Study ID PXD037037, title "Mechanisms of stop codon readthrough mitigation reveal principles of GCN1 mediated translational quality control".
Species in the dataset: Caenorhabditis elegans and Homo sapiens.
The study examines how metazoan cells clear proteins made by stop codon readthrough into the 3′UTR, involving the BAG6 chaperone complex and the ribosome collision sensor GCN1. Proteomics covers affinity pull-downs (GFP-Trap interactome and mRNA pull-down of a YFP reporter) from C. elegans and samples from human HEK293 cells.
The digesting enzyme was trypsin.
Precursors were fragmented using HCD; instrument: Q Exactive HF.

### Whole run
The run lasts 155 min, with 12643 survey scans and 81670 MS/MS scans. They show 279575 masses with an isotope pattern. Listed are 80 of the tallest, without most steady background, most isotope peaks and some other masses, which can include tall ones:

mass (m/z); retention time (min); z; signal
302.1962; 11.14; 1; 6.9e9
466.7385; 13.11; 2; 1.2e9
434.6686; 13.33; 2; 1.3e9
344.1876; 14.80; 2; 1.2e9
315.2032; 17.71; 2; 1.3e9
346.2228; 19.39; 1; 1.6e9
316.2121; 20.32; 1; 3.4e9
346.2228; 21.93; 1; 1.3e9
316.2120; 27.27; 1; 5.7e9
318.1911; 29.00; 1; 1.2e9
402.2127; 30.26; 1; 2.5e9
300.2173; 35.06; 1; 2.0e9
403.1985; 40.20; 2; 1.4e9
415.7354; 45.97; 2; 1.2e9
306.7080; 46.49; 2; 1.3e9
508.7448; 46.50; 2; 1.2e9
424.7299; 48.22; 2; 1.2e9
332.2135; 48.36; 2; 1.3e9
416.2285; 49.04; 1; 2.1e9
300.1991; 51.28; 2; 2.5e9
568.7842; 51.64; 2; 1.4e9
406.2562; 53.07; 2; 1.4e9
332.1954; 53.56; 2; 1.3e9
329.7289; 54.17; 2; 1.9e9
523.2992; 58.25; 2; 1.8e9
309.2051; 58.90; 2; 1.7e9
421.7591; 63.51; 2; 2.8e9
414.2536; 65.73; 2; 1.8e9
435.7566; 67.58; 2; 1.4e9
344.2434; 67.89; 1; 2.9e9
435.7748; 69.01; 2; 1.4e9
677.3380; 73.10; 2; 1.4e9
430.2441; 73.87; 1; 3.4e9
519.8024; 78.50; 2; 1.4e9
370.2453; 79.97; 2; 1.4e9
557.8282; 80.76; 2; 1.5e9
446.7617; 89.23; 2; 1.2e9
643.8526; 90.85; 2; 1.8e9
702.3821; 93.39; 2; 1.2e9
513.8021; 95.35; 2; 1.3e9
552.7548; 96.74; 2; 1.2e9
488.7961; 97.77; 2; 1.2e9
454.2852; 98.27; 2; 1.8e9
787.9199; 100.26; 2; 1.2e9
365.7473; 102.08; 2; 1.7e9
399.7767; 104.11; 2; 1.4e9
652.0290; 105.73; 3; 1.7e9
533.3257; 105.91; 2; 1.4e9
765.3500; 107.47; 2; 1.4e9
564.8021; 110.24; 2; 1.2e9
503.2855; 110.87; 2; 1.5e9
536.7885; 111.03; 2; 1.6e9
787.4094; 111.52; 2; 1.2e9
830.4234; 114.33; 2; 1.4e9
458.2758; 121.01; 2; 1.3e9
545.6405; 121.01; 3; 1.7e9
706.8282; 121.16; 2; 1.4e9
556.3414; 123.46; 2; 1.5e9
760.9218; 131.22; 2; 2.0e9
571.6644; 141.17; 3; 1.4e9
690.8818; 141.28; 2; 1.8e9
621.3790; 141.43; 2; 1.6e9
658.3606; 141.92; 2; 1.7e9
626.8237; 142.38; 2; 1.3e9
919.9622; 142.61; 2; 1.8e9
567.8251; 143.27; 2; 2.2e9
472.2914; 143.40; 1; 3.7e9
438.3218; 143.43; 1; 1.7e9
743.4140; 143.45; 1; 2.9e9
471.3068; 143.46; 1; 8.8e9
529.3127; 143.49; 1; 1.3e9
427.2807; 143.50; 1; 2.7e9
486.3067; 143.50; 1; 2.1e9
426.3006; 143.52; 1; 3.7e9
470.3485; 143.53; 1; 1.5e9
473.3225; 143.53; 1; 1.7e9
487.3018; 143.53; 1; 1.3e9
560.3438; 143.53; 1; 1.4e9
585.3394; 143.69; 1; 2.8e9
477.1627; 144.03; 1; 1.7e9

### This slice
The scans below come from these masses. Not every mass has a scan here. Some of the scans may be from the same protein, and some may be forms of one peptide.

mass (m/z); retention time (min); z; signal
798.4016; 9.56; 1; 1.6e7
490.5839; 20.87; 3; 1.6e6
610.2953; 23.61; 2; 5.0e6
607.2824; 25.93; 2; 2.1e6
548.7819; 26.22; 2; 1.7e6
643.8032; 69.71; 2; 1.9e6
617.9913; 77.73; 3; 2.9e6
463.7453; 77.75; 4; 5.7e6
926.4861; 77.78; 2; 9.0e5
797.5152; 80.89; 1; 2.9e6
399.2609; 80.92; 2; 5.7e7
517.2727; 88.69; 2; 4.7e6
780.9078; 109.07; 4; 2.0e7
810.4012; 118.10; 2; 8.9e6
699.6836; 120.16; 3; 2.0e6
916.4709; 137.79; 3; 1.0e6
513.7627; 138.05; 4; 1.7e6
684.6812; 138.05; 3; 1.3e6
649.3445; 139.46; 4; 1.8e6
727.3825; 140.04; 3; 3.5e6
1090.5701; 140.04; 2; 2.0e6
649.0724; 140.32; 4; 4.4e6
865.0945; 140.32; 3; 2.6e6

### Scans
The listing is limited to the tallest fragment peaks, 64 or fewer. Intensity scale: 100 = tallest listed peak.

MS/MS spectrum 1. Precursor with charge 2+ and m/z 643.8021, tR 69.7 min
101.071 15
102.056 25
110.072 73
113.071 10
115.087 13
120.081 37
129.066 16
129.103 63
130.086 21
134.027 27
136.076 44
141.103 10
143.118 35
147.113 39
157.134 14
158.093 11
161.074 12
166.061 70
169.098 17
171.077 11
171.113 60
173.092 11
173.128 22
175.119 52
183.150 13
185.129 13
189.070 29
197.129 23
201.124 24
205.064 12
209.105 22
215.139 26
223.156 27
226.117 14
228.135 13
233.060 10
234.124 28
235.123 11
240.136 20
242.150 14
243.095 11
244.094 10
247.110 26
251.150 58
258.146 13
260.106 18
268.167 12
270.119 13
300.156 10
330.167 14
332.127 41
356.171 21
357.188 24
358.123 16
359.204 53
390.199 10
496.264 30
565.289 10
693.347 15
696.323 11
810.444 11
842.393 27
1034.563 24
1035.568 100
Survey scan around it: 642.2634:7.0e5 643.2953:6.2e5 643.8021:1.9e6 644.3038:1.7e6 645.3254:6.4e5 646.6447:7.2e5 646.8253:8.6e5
Proposed sequence: no peptide assigned

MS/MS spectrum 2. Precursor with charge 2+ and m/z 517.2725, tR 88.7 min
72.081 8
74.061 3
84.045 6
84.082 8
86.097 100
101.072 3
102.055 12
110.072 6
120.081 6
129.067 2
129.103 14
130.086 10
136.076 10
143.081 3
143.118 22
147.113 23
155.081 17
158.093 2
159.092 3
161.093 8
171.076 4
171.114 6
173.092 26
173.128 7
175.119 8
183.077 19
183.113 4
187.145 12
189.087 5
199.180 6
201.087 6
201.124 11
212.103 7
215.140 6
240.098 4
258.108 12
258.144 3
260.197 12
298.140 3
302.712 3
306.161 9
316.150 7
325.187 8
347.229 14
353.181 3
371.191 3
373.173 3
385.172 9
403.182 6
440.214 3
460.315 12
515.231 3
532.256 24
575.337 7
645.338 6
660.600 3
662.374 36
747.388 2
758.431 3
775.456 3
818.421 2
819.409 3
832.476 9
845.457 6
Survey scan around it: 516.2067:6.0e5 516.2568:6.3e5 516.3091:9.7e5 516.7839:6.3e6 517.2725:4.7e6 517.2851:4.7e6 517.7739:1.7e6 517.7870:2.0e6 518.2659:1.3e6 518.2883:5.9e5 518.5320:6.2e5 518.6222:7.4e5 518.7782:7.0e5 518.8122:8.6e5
Proposed sequence: TSSLIPEMR
Confidence: confident
Ions assigned:
74.061,a1
84.045,imm E-H2O
86.097,imm L/I
102.055,imm E
158.093,y1-NH3
161.093,a2
171.076,b2-H2O
175.119,y1
189.087,b2
258.108,b3-H2O
306.161,y2
371.191,b4-H2O
515.231,y4-NH3
532.256,y4
645.338,y5
758.431,y6
845.457,y7

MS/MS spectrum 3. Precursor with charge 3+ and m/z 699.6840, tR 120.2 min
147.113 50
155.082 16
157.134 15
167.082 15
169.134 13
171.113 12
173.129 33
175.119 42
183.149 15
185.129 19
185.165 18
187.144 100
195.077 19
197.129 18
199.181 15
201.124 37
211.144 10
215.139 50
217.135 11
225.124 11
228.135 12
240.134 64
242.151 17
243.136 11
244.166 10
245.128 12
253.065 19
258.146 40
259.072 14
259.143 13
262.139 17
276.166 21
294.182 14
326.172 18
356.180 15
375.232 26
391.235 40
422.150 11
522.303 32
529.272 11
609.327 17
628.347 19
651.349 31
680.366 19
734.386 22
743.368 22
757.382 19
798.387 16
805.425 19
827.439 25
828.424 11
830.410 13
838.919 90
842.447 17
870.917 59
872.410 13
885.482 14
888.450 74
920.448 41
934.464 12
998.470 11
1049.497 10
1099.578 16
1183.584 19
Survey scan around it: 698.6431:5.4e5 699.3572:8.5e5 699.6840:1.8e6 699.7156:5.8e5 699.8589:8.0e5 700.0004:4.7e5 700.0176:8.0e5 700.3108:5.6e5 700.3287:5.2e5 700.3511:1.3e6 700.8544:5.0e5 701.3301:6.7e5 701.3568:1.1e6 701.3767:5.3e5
Proposed sequence: GSIVGSRLDVDEAM[Oxidation]EFVTR
Confidence: confident
Ions assigned:
175.119,y1
240.134,b3-H2O
258.146,b3
259.143,y2-NH3
276.166,y2
326.172,y5++
375.232,y3
522.303,y4
651.349,y5
734.386,y6-CH4SO
798.387,y6
805.425,y7-CH4SO
838.919,y15-CH4SO++
870.917,y15++
885.482,b9
888.450,y16-CH4SO++
920.448,y16++
934.464,y8-CH4SO
998.470,y8
1049.497,y9-CH4SO
1099.578,b11

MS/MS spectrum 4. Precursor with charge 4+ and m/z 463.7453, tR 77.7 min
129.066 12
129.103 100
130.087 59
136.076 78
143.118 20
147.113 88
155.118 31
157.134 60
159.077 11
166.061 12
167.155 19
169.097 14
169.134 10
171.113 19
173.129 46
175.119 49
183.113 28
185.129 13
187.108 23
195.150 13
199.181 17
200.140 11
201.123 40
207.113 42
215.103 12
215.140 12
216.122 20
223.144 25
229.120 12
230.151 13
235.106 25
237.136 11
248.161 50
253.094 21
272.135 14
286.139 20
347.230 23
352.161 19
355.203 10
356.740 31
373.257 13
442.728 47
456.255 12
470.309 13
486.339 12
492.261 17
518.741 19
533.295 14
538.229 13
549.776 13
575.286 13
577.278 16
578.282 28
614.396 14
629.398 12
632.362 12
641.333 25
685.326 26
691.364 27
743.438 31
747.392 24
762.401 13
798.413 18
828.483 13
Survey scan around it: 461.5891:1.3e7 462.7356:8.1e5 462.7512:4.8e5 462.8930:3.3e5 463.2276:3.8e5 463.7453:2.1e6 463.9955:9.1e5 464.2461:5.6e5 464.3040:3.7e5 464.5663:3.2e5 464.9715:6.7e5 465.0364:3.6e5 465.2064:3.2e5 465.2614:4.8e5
Proposed sequence: AIRDQGIDVHDVADVTK
Confidence: confident
Ions assigned:
129.103,y1-H2O
130.087,y1-NH3
147.113,y1
157.134,a2
185.129,b2
230.151,y2-H2O
248.161,y2
286.139,int GID
347.230,y3
352.161,int DVH
442.728,y8++
456.255,b4
492.261,y9++
533.295,y5
549.776,y10++
632.362,y6
641.333,b6
747.392,y7

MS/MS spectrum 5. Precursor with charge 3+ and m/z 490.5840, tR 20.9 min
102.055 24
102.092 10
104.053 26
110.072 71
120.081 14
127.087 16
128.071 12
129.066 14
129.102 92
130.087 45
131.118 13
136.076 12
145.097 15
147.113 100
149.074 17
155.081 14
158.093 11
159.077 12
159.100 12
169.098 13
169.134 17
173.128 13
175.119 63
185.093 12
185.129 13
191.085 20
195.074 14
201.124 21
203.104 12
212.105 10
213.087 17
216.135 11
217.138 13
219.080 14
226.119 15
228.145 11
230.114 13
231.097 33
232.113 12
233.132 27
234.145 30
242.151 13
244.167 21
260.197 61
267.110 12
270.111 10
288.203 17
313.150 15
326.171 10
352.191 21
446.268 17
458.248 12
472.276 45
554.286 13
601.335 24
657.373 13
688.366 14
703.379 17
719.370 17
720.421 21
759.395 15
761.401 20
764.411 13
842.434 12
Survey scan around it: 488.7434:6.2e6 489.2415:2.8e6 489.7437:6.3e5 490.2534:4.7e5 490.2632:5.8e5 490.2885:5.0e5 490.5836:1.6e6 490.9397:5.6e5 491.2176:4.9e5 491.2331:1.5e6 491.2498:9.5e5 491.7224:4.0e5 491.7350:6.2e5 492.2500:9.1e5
Proposed sequence: HEDRLAVTQGESK
Confidence: probable
Ions assigned:
102.055,imm E
110.072,imm H
129.102,y1-H2O
130.087,y1-NH3
147.113,y1
216.135,y2-H2O
234.145,y2
267.110,b2
458.248,y9-NH3++
554.286,b10++

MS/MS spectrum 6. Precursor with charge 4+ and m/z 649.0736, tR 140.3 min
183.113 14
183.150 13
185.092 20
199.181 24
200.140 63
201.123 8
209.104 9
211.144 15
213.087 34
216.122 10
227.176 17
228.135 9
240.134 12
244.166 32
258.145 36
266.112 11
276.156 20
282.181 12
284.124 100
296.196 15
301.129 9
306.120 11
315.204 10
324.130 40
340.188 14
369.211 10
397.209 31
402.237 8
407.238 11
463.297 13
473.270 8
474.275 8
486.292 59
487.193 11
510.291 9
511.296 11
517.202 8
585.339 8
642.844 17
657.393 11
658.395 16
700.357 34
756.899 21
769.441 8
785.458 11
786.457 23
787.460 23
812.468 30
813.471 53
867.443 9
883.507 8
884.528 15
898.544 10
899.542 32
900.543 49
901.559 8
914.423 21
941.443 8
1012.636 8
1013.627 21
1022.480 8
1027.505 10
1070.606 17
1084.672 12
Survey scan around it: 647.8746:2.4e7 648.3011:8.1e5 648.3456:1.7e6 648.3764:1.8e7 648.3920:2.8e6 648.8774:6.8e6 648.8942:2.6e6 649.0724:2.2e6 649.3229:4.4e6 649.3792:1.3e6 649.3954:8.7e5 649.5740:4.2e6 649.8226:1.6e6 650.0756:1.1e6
Proposed sequence: NIDAHYFGYLDDEDGRLIPLEK
Confidence: probable
Ions assigned:
200.140,a2
228.135,b2
258.145,y2-H2O
276.156,y2
324.130,int DAH
340.188,int PLE
463.297,y8++
486.292,y4
487.193,int DAHY
642.844,y11++
700.357,y12++
756.899,y13++

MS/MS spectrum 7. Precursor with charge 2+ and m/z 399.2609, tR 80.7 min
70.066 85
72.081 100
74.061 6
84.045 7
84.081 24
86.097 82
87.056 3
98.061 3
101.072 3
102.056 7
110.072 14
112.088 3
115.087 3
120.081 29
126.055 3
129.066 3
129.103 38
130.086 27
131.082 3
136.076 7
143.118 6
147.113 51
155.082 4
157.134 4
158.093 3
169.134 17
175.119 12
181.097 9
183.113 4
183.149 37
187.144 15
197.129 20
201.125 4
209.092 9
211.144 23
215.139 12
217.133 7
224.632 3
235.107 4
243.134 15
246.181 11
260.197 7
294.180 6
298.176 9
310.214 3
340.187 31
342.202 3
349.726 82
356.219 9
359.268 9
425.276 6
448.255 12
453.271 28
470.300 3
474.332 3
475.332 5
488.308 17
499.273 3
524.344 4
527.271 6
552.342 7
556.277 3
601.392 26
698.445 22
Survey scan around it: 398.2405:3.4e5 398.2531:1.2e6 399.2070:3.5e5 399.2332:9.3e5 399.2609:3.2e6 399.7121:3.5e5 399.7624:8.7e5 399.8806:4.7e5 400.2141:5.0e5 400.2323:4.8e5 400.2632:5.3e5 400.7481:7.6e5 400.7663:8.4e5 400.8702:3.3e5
Proposed sequence: VPLELVK
Confidence: confident
Ions assigned:
70.066,imm P
72.081,imm V
84.045,imm E-H2O
84.081,imm K-NH3
86.097,imm L/I
102.056,imm E
129.103,y1-H2O
130.086,y1-NH3
147.113,y1
169.134,a2
183.149,int PL-CO
197.129,b2
211.144,int PL
215.139,int LE-CO
243.134,int LE
246.181,y2
310.214,b3
340.187,int PLE
342.202,int ELV
349.726,y6++
356.219,int LEL
359.268,y3
453.271,int PLEL
470.300,y4-H2O
488.308,y4
524.344,a5
552.342,b5
601.392,y5
698.445,y6

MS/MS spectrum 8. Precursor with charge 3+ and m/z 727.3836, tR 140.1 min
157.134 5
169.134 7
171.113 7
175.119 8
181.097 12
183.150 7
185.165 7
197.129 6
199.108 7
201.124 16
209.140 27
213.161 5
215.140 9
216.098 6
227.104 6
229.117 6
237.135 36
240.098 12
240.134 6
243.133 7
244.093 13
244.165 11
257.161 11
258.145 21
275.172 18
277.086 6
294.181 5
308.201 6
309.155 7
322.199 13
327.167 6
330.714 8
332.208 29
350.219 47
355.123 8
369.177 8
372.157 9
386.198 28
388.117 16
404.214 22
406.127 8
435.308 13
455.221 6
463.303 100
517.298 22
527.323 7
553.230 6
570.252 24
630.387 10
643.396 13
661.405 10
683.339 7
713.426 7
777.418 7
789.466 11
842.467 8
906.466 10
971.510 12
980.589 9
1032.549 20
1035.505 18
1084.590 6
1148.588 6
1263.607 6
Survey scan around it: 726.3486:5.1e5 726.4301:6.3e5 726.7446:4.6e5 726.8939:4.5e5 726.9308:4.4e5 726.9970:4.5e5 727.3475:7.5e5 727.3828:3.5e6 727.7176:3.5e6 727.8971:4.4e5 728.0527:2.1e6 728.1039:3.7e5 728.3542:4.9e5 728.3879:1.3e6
Proposed sequence: HVLLPTQQDIEEM[Oxidation]LLEQK
Confidence: confident
Ions assigned:
171.113,int PT-CO
181.097,int PT-H2O
185.165,int VL-CO
199.108,int PT
201.124,int DI-CO
209.140,a2
213.161,int VL
215.140,int IE-CO
216.098,int QD-CO
229.117,int DI
237.135,b2
243.133,int IE
244.093,int QD
257.161,y2-H2O
258.145,y2-NH3
275.172,y2
277.086,int EM[Oxidation]
309.155,int PTQ-H2O
322.199,b6-H2O++
327.167,int PTQ
332.208,b3-H2O
350.219,b3
388.117,int EEM[Oxidation]-H2O
404.214,y3
406.127,int EEM[Oxidation]
435.308,a4
463.303,b4
517.298,y4
570.252,int PTQQD
630.387,y5
643.396,b6-H2O
661.405,b6
683.339,int PTQQDI
777.418,y6
789.466,b7
842.467,y7-CH4SO
906.466,y7
971.510,y8-CH4SO
1032.549,b9
1035.505,y8
1084.590,y9-CH4SO
1148.588,y9
1263.607,y10

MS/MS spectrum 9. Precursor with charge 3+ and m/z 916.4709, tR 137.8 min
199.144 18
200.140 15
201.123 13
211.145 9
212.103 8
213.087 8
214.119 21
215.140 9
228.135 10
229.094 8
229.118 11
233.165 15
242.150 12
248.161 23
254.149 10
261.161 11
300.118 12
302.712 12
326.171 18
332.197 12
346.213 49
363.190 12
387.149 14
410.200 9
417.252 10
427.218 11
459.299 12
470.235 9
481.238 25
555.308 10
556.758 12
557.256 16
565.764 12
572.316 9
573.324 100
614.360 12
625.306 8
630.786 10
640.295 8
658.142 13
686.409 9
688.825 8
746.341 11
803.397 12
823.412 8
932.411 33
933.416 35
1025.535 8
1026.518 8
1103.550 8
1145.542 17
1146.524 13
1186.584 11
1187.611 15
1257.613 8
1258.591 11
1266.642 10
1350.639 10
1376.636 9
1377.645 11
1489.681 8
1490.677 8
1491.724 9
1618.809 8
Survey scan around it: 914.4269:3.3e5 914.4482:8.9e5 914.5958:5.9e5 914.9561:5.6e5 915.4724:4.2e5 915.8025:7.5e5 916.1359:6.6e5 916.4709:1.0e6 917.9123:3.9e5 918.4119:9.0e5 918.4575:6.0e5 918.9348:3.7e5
Proposed sequence: NVPAYERAEDPTFVLQNN[Deamidated]IPLDTK picked at isotope +2
Confidence: possible
Alternatives: NVPAYERAEDPTFVLQN[Deamidated]NIPLDTK picked at isotope +2 [unlikely]; NVPAYERAEDPTFVLQNNIPLDTK picked at isotope +3 [unlikely]; NVPAYERAEDPTFVLQ[Deamidated]NNIPLDTK picked at isotope +2 [unlikely]
Ions assigned, assuming the first:
214.119,b2
248.161,y2
326.171,int N[Deamidated]IP
363.190,y3
427.218,int PLDT
555.308,y5-H2O
573.324,y5
686.409,y6
1025.535,y9-H2O
1026.518,y9-NH3
1145.542,b10
1257.613,y22-H2O++
1266.642,y22++
1490.677,b13

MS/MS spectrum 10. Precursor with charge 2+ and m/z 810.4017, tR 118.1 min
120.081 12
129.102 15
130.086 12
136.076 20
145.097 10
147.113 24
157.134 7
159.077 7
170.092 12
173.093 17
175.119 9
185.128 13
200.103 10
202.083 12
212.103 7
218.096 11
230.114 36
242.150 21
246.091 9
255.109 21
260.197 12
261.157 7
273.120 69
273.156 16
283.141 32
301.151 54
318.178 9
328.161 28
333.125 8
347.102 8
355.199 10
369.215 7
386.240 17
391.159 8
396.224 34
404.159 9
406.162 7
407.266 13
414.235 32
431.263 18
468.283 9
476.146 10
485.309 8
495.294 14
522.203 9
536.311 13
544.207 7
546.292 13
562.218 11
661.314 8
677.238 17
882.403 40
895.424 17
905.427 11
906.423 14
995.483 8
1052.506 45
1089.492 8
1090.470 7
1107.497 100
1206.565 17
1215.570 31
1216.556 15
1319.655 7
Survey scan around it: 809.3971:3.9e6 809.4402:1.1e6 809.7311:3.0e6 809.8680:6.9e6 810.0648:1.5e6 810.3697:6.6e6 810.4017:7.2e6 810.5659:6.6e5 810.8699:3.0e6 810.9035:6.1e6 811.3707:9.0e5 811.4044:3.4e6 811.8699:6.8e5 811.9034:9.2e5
Proposed sequence: TAGALVPDSFDDLGNK
Confidence: confident
Ions assigned:
120.081,imm F
129.102,y1-H2O
130.086,y1-NH3
145.097,a2
147.113,y1
157.134,int AL-CO
173.093,b2
185.128,int AL
200.103,int AGA
212.103,b3-H2O
230.114,b3
242.150,int GAL
261.157,y2
273.156,a4
283.141,b4-H2O
301.151,b4
318.178,y3
386.240,a5
396.224,b5-H2O
414.235,b5
431.263,y4
495.294,b6-H2O
546.292,y5
562.218,int PDSFD
661.314,y6
677.238,int PDSFDD
895.424,y8
1089.492,y10-H2O
1090.470,y10-NH3
1107.497,y10
1206.565,y11
1319.655,y12
Another precursor seems to contribute: ASNMYGIGC[Carbamidomethyl]EEFLK, charge 2, m/z 809.87; its peaks: b2 159.077, y2 260.197, b3 273.120, b4 404.159, y3 407.266, y4 536.311, y7 882.403, y8 995.483, y9 1052.506, y10 1215.570

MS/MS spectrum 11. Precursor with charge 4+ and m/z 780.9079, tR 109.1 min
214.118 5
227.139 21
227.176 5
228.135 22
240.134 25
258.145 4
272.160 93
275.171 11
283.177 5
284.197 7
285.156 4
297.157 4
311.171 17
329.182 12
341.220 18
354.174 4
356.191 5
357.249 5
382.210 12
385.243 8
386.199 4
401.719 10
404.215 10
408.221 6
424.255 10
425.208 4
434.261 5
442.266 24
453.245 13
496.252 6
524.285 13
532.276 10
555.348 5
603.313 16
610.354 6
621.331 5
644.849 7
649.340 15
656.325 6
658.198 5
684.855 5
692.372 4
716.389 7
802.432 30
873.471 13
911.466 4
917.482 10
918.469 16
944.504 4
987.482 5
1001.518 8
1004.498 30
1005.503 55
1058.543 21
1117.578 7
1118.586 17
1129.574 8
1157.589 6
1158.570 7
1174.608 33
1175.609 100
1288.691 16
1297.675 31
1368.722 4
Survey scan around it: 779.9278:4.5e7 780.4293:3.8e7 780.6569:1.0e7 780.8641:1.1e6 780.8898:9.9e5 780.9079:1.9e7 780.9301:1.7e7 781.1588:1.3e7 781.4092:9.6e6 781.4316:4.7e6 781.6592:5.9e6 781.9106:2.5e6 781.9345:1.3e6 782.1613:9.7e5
Proposed sequence: SGLIEVVSTSETIADIQLNSSNVAAAAAFNK
Confidence: unlikely
Ions assigned:
240.134,y4++
258.145,b3
311.171,y6++
382.210,y8++
408.221,y3
532.276,y11++
621.331,y6
692.372,y7
1001.518,y20-NH3++
Another precursor seems to contribute: SALIGLSNSLAQEGAK, charge 2, m/z 779.93; its peaks: b3 272.160, y3 275.171, b4 385.243, y4 404.215, b5 442.266, b6 555.348, y6 603.313, y7 716.389, y10 1004.498, y11 1117.578, y12 1174.608

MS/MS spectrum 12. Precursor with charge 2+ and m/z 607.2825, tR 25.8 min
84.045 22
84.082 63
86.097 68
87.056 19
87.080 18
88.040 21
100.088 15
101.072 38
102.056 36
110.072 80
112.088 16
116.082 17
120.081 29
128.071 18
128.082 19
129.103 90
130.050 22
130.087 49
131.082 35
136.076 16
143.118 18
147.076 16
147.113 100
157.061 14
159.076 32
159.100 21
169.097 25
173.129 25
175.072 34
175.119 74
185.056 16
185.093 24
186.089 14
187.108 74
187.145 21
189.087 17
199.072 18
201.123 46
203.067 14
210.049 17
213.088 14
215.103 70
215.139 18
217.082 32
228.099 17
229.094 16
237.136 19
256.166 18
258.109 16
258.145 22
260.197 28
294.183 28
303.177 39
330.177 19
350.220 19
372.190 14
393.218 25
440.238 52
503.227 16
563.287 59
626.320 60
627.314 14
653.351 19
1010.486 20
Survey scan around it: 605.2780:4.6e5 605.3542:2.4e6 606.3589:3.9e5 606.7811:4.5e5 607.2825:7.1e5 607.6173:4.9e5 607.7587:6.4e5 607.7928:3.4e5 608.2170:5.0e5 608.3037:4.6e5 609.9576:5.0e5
Proposed sequence: DSGGGNVWHQR picked at isotope +1
Confidence: confident
Ions assigned:
84.045,imm Q-NH3
87.056,imm N
88.040,a1
101.072,imm Q
110.072,imm H
112.088,imm R-NH3
175.072,a2
175.119,y1
185.056,b2-H2O
203.067,b2
229.094,int GGN
303.177,y2
440.238,y3
626.320,y4
1010.486,y9

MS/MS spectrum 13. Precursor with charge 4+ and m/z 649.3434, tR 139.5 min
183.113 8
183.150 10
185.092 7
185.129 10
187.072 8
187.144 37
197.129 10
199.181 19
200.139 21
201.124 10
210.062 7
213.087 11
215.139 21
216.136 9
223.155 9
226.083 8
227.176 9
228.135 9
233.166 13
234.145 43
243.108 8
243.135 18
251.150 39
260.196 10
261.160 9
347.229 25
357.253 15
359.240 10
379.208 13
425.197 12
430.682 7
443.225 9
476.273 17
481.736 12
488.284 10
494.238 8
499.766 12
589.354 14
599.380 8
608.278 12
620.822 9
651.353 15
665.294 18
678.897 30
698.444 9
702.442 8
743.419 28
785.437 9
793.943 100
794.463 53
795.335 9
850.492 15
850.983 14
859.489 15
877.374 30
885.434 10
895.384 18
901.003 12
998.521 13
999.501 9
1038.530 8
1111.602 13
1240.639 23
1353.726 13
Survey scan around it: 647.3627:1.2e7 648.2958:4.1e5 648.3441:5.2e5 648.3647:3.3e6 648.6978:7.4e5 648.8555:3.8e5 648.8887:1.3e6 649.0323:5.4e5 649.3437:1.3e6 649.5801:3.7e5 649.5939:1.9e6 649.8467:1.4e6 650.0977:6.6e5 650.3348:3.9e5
Proposed sequence: LHQDNGETITEERIQQIIELSK
Confidence: confident
Ions assigned:
183.113,int LS-H2O
187.072,int GE
187.144,int TI-CO
197.129,int TI-H2O
199.181,int II-CO
201.124,int LS
215.139,int TI
216.136,y2-H2O
223.155,a2
227.176,int II
234.145,y2
243.135,int IE
251.150,b2
347.229,y3
379.208,b3
476.273,y4
494.238,b4
589.354,y5
608.278,b5
665.294,b6
678.897,y11++
702.442,y6
743.419,y12++
785.437,y13-NH3++
793.943,y13++
850.492,y14++
877.374,b8-H2O
895.384,b8
901.003,y15++

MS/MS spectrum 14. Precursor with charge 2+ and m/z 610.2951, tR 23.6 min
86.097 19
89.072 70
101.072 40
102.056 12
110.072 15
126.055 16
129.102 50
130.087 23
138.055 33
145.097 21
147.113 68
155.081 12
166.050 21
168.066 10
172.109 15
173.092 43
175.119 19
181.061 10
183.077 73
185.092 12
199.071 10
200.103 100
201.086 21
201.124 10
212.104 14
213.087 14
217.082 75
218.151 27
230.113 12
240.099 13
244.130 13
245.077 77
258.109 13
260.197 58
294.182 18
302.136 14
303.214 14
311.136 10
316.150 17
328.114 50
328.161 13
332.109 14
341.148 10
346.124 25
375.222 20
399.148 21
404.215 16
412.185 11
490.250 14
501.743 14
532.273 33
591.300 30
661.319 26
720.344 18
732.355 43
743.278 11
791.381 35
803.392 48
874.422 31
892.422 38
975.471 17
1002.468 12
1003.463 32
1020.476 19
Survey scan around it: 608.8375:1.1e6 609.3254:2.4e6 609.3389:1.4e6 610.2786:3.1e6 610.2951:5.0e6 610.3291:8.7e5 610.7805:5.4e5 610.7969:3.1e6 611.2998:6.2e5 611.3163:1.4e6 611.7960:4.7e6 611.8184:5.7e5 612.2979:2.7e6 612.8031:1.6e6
Proposed sequence: AQQTAETDDIK
Confidence: confident
Ions assigned:
86.097,imm L/I
101.072,imm Q
102.056,imm E
129.102,y1-H2O
130.087,y1-NH3
147.113,y1
172.109,a2
183.077,b2-NH3
200.103,b2
260.197,y2
302.136,int TAE
311.136,b3-NH3
328.161,b3
332.109,int TDD
375.222,y3
412.185,b4-NH3
490.250,y4
501.743,y9-H2O++
591.300,y5
720.344,y6
791.381,y7
874.422,y8-H2O
892.422,y8
1002.468,y9-H2O
1003.463,y9-NH3
1020.476,y9
Another precursor seems to contribute: DETAAAEGAGEAK, charge 2, m/z 610.28; its peaks: y2 218.151, b2 245.077, b3 346.124, y4 404.215, y6 532.273, y7 661.319, y8 732.355, y9 803.392, y11 975.471

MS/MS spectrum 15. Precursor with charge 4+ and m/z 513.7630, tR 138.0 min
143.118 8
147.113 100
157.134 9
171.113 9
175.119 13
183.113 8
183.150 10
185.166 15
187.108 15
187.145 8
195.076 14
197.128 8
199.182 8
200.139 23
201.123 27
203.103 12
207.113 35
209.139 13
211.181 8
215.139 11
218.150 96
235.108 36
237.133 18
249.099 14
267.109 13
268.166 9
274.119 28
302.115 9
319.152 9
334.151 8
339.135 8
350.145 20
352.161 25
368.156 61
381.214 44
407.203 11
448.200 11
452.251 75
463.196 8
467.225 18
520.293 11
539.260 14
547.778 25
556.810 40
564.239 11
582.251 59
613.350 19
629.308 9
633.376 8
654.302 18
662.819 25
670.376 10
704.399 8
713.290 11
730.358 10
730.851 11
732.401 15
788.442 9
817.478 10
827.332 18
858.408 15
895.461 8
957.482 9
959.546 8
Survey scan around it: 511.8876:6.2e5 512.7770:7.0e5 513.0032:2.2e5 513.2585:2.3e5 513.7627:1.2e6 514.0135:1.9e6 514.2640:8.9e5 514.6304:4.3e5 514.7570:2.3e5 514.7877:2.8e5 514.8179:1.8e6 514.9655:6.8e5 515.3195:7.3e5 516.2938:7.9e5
Proposed sequence: TEHVDMNLLRDYIAYAK
Confidence: confident
Ions assigned:
147.113,y1
200.139,y2-H2O
201.123,y2-NH3
203.103,a2
207.113,int AY-CO
209.139,int HV-CO
218.150,y2
235.108,int AY
237.133,int HV
249.099,int EH-H2O
267.109,int EH
350.145,b3-H2O
352.161,int HVD
368.156,b3
381.214,y3
452.251,y4
467.225,b4
556.810,y9++
564.239,b5-H2O
582.251,b5
613.350,y10++
654.302,b11-NH3++
662.819,b11++
670.376,y11++
713.290,b6
827.332,b7

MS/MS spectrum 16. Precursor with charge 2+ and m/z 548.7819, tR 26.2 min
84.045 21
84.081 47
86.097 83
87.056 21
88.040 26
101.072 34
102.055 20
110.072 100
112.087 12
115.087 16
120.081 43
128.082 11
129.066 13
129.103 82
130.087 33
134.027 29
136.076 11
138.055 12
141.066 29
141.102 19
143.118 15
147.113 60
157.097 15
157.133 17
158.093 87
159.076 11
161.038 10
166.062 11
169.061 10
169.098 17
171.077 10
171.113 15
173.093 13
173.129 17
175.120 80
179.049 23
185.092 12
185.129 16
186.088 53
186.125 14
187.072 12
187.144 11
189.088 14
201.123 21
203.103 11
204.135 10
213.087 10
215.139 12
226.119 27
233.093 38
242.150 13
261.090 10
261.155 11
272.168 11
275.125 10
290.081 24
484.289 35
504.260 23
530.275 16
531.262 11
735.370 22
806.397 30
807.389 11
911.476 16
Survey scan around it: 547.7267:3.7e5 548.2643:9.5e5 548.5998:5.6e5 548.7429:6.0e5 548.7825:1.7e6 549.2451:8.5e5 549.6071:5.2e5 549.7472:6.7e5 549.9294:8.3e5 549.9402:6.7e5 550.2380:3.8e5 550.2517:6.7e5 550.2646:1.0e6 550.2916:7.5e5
Proposed sequence: not identified

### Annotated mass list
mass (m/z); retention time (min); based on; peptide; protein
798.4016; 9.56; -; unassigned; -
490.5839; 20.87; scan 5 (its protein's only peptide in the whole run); HEDRLAVTQGESK; LUC7 related splicing factor homolog (H2L0S8) (rests on one peptide)
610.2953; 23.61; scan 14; AQQTAETDDIK; mask-1
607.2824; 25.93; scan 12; DSGGGNVWHQR picked at isotope +1; mask-1
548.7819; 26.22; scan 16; unassigned; -
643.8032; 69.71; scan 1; unassigned; -
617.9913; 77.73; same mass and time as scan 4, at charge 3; AIRDQGIDVHDVADVTK; atic-1
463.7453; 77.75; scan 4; AIRDQGIDVHDVADVTK; atic-1
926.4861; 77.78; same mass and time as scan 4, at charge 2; AIRDQGIDVHDVADVTK; atic-1
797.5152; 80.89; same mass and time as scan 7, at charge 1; VPLELVK; adh-1 (or a close relative)
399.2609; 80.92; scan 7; VPLELVK; adh-1 (or a close relative)
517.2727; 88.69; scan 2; TSSLIPEMR; mcm-4
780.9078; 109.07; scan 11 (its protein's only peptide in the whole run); SGLIEVVSTSETIADIQLNSSNVAAAAAFNK (only a guess); PIK3CB, if the peptide is right (rests on one peptide)
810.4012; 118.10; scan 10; TAGALVPDSFDDLGNK; acly-2
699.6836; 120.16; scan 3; GSIVGSRLDVDEAM[Oxidation]EFVTR; adh-1
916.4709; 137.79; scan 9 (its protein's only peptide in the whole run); NVPAYERAEDPTFVLQNN[Deamidated]IPLDTK picked at isotope +2 (uncertain); F10C2.4 (rests on one peptide)
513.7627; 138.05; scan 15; TEHVDMNLLRDYIAYAK; mcm-4
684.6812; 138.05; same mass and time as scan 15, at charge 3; TEHVDMNLLRDYIAYAK; mcm-4
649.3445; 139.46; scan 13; LHQDNGETITEERIQQIIELSK; mcm-4
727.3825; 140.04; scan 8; HVLLPTQQDIEEM[Oxidation]LLEQK; isy-1
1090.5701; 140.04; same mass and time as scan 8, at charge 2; HVLLPTQQDIEEM[Oxidation]LLEQK; isy-1
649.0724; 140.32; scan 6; NIDAHYFGYLDDEDGRLIPLEK; isy-1
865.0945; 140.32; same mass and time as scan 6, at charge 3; NIDAHYFGYLDDEDGRLIPLEK; isy-1

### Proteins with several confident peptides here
- Scans 2, 13 and 15: 3 peptides of DNA replication licensing factor mcm-4 (mcm-4, Q95XQ8). These scans cover residues 255-263, 392-413 and 639-655 of its 823 residues.
- Scans 3 and 7: 2 peptides of Alcohol dehydrogenase 1 (adh-1, Q17334). These scans cover residues 294-312 and 317-323 of its 349 residues. 1 of the peptides could also come from a close relative.
- Scans 6 and 8: 2 peptides of Protein isy-1 (isy-1, Q20716). These scans cover residues 156-177 and 240-257 of its 267 residues.
- Scans 12 and 14: 2 peptides of Ankyrin repeat and KH domain-containing protein mask-1 (mask-1, Q21920). These scans cover residues 1573-1583 and 1955-1965 of its 2620 residues.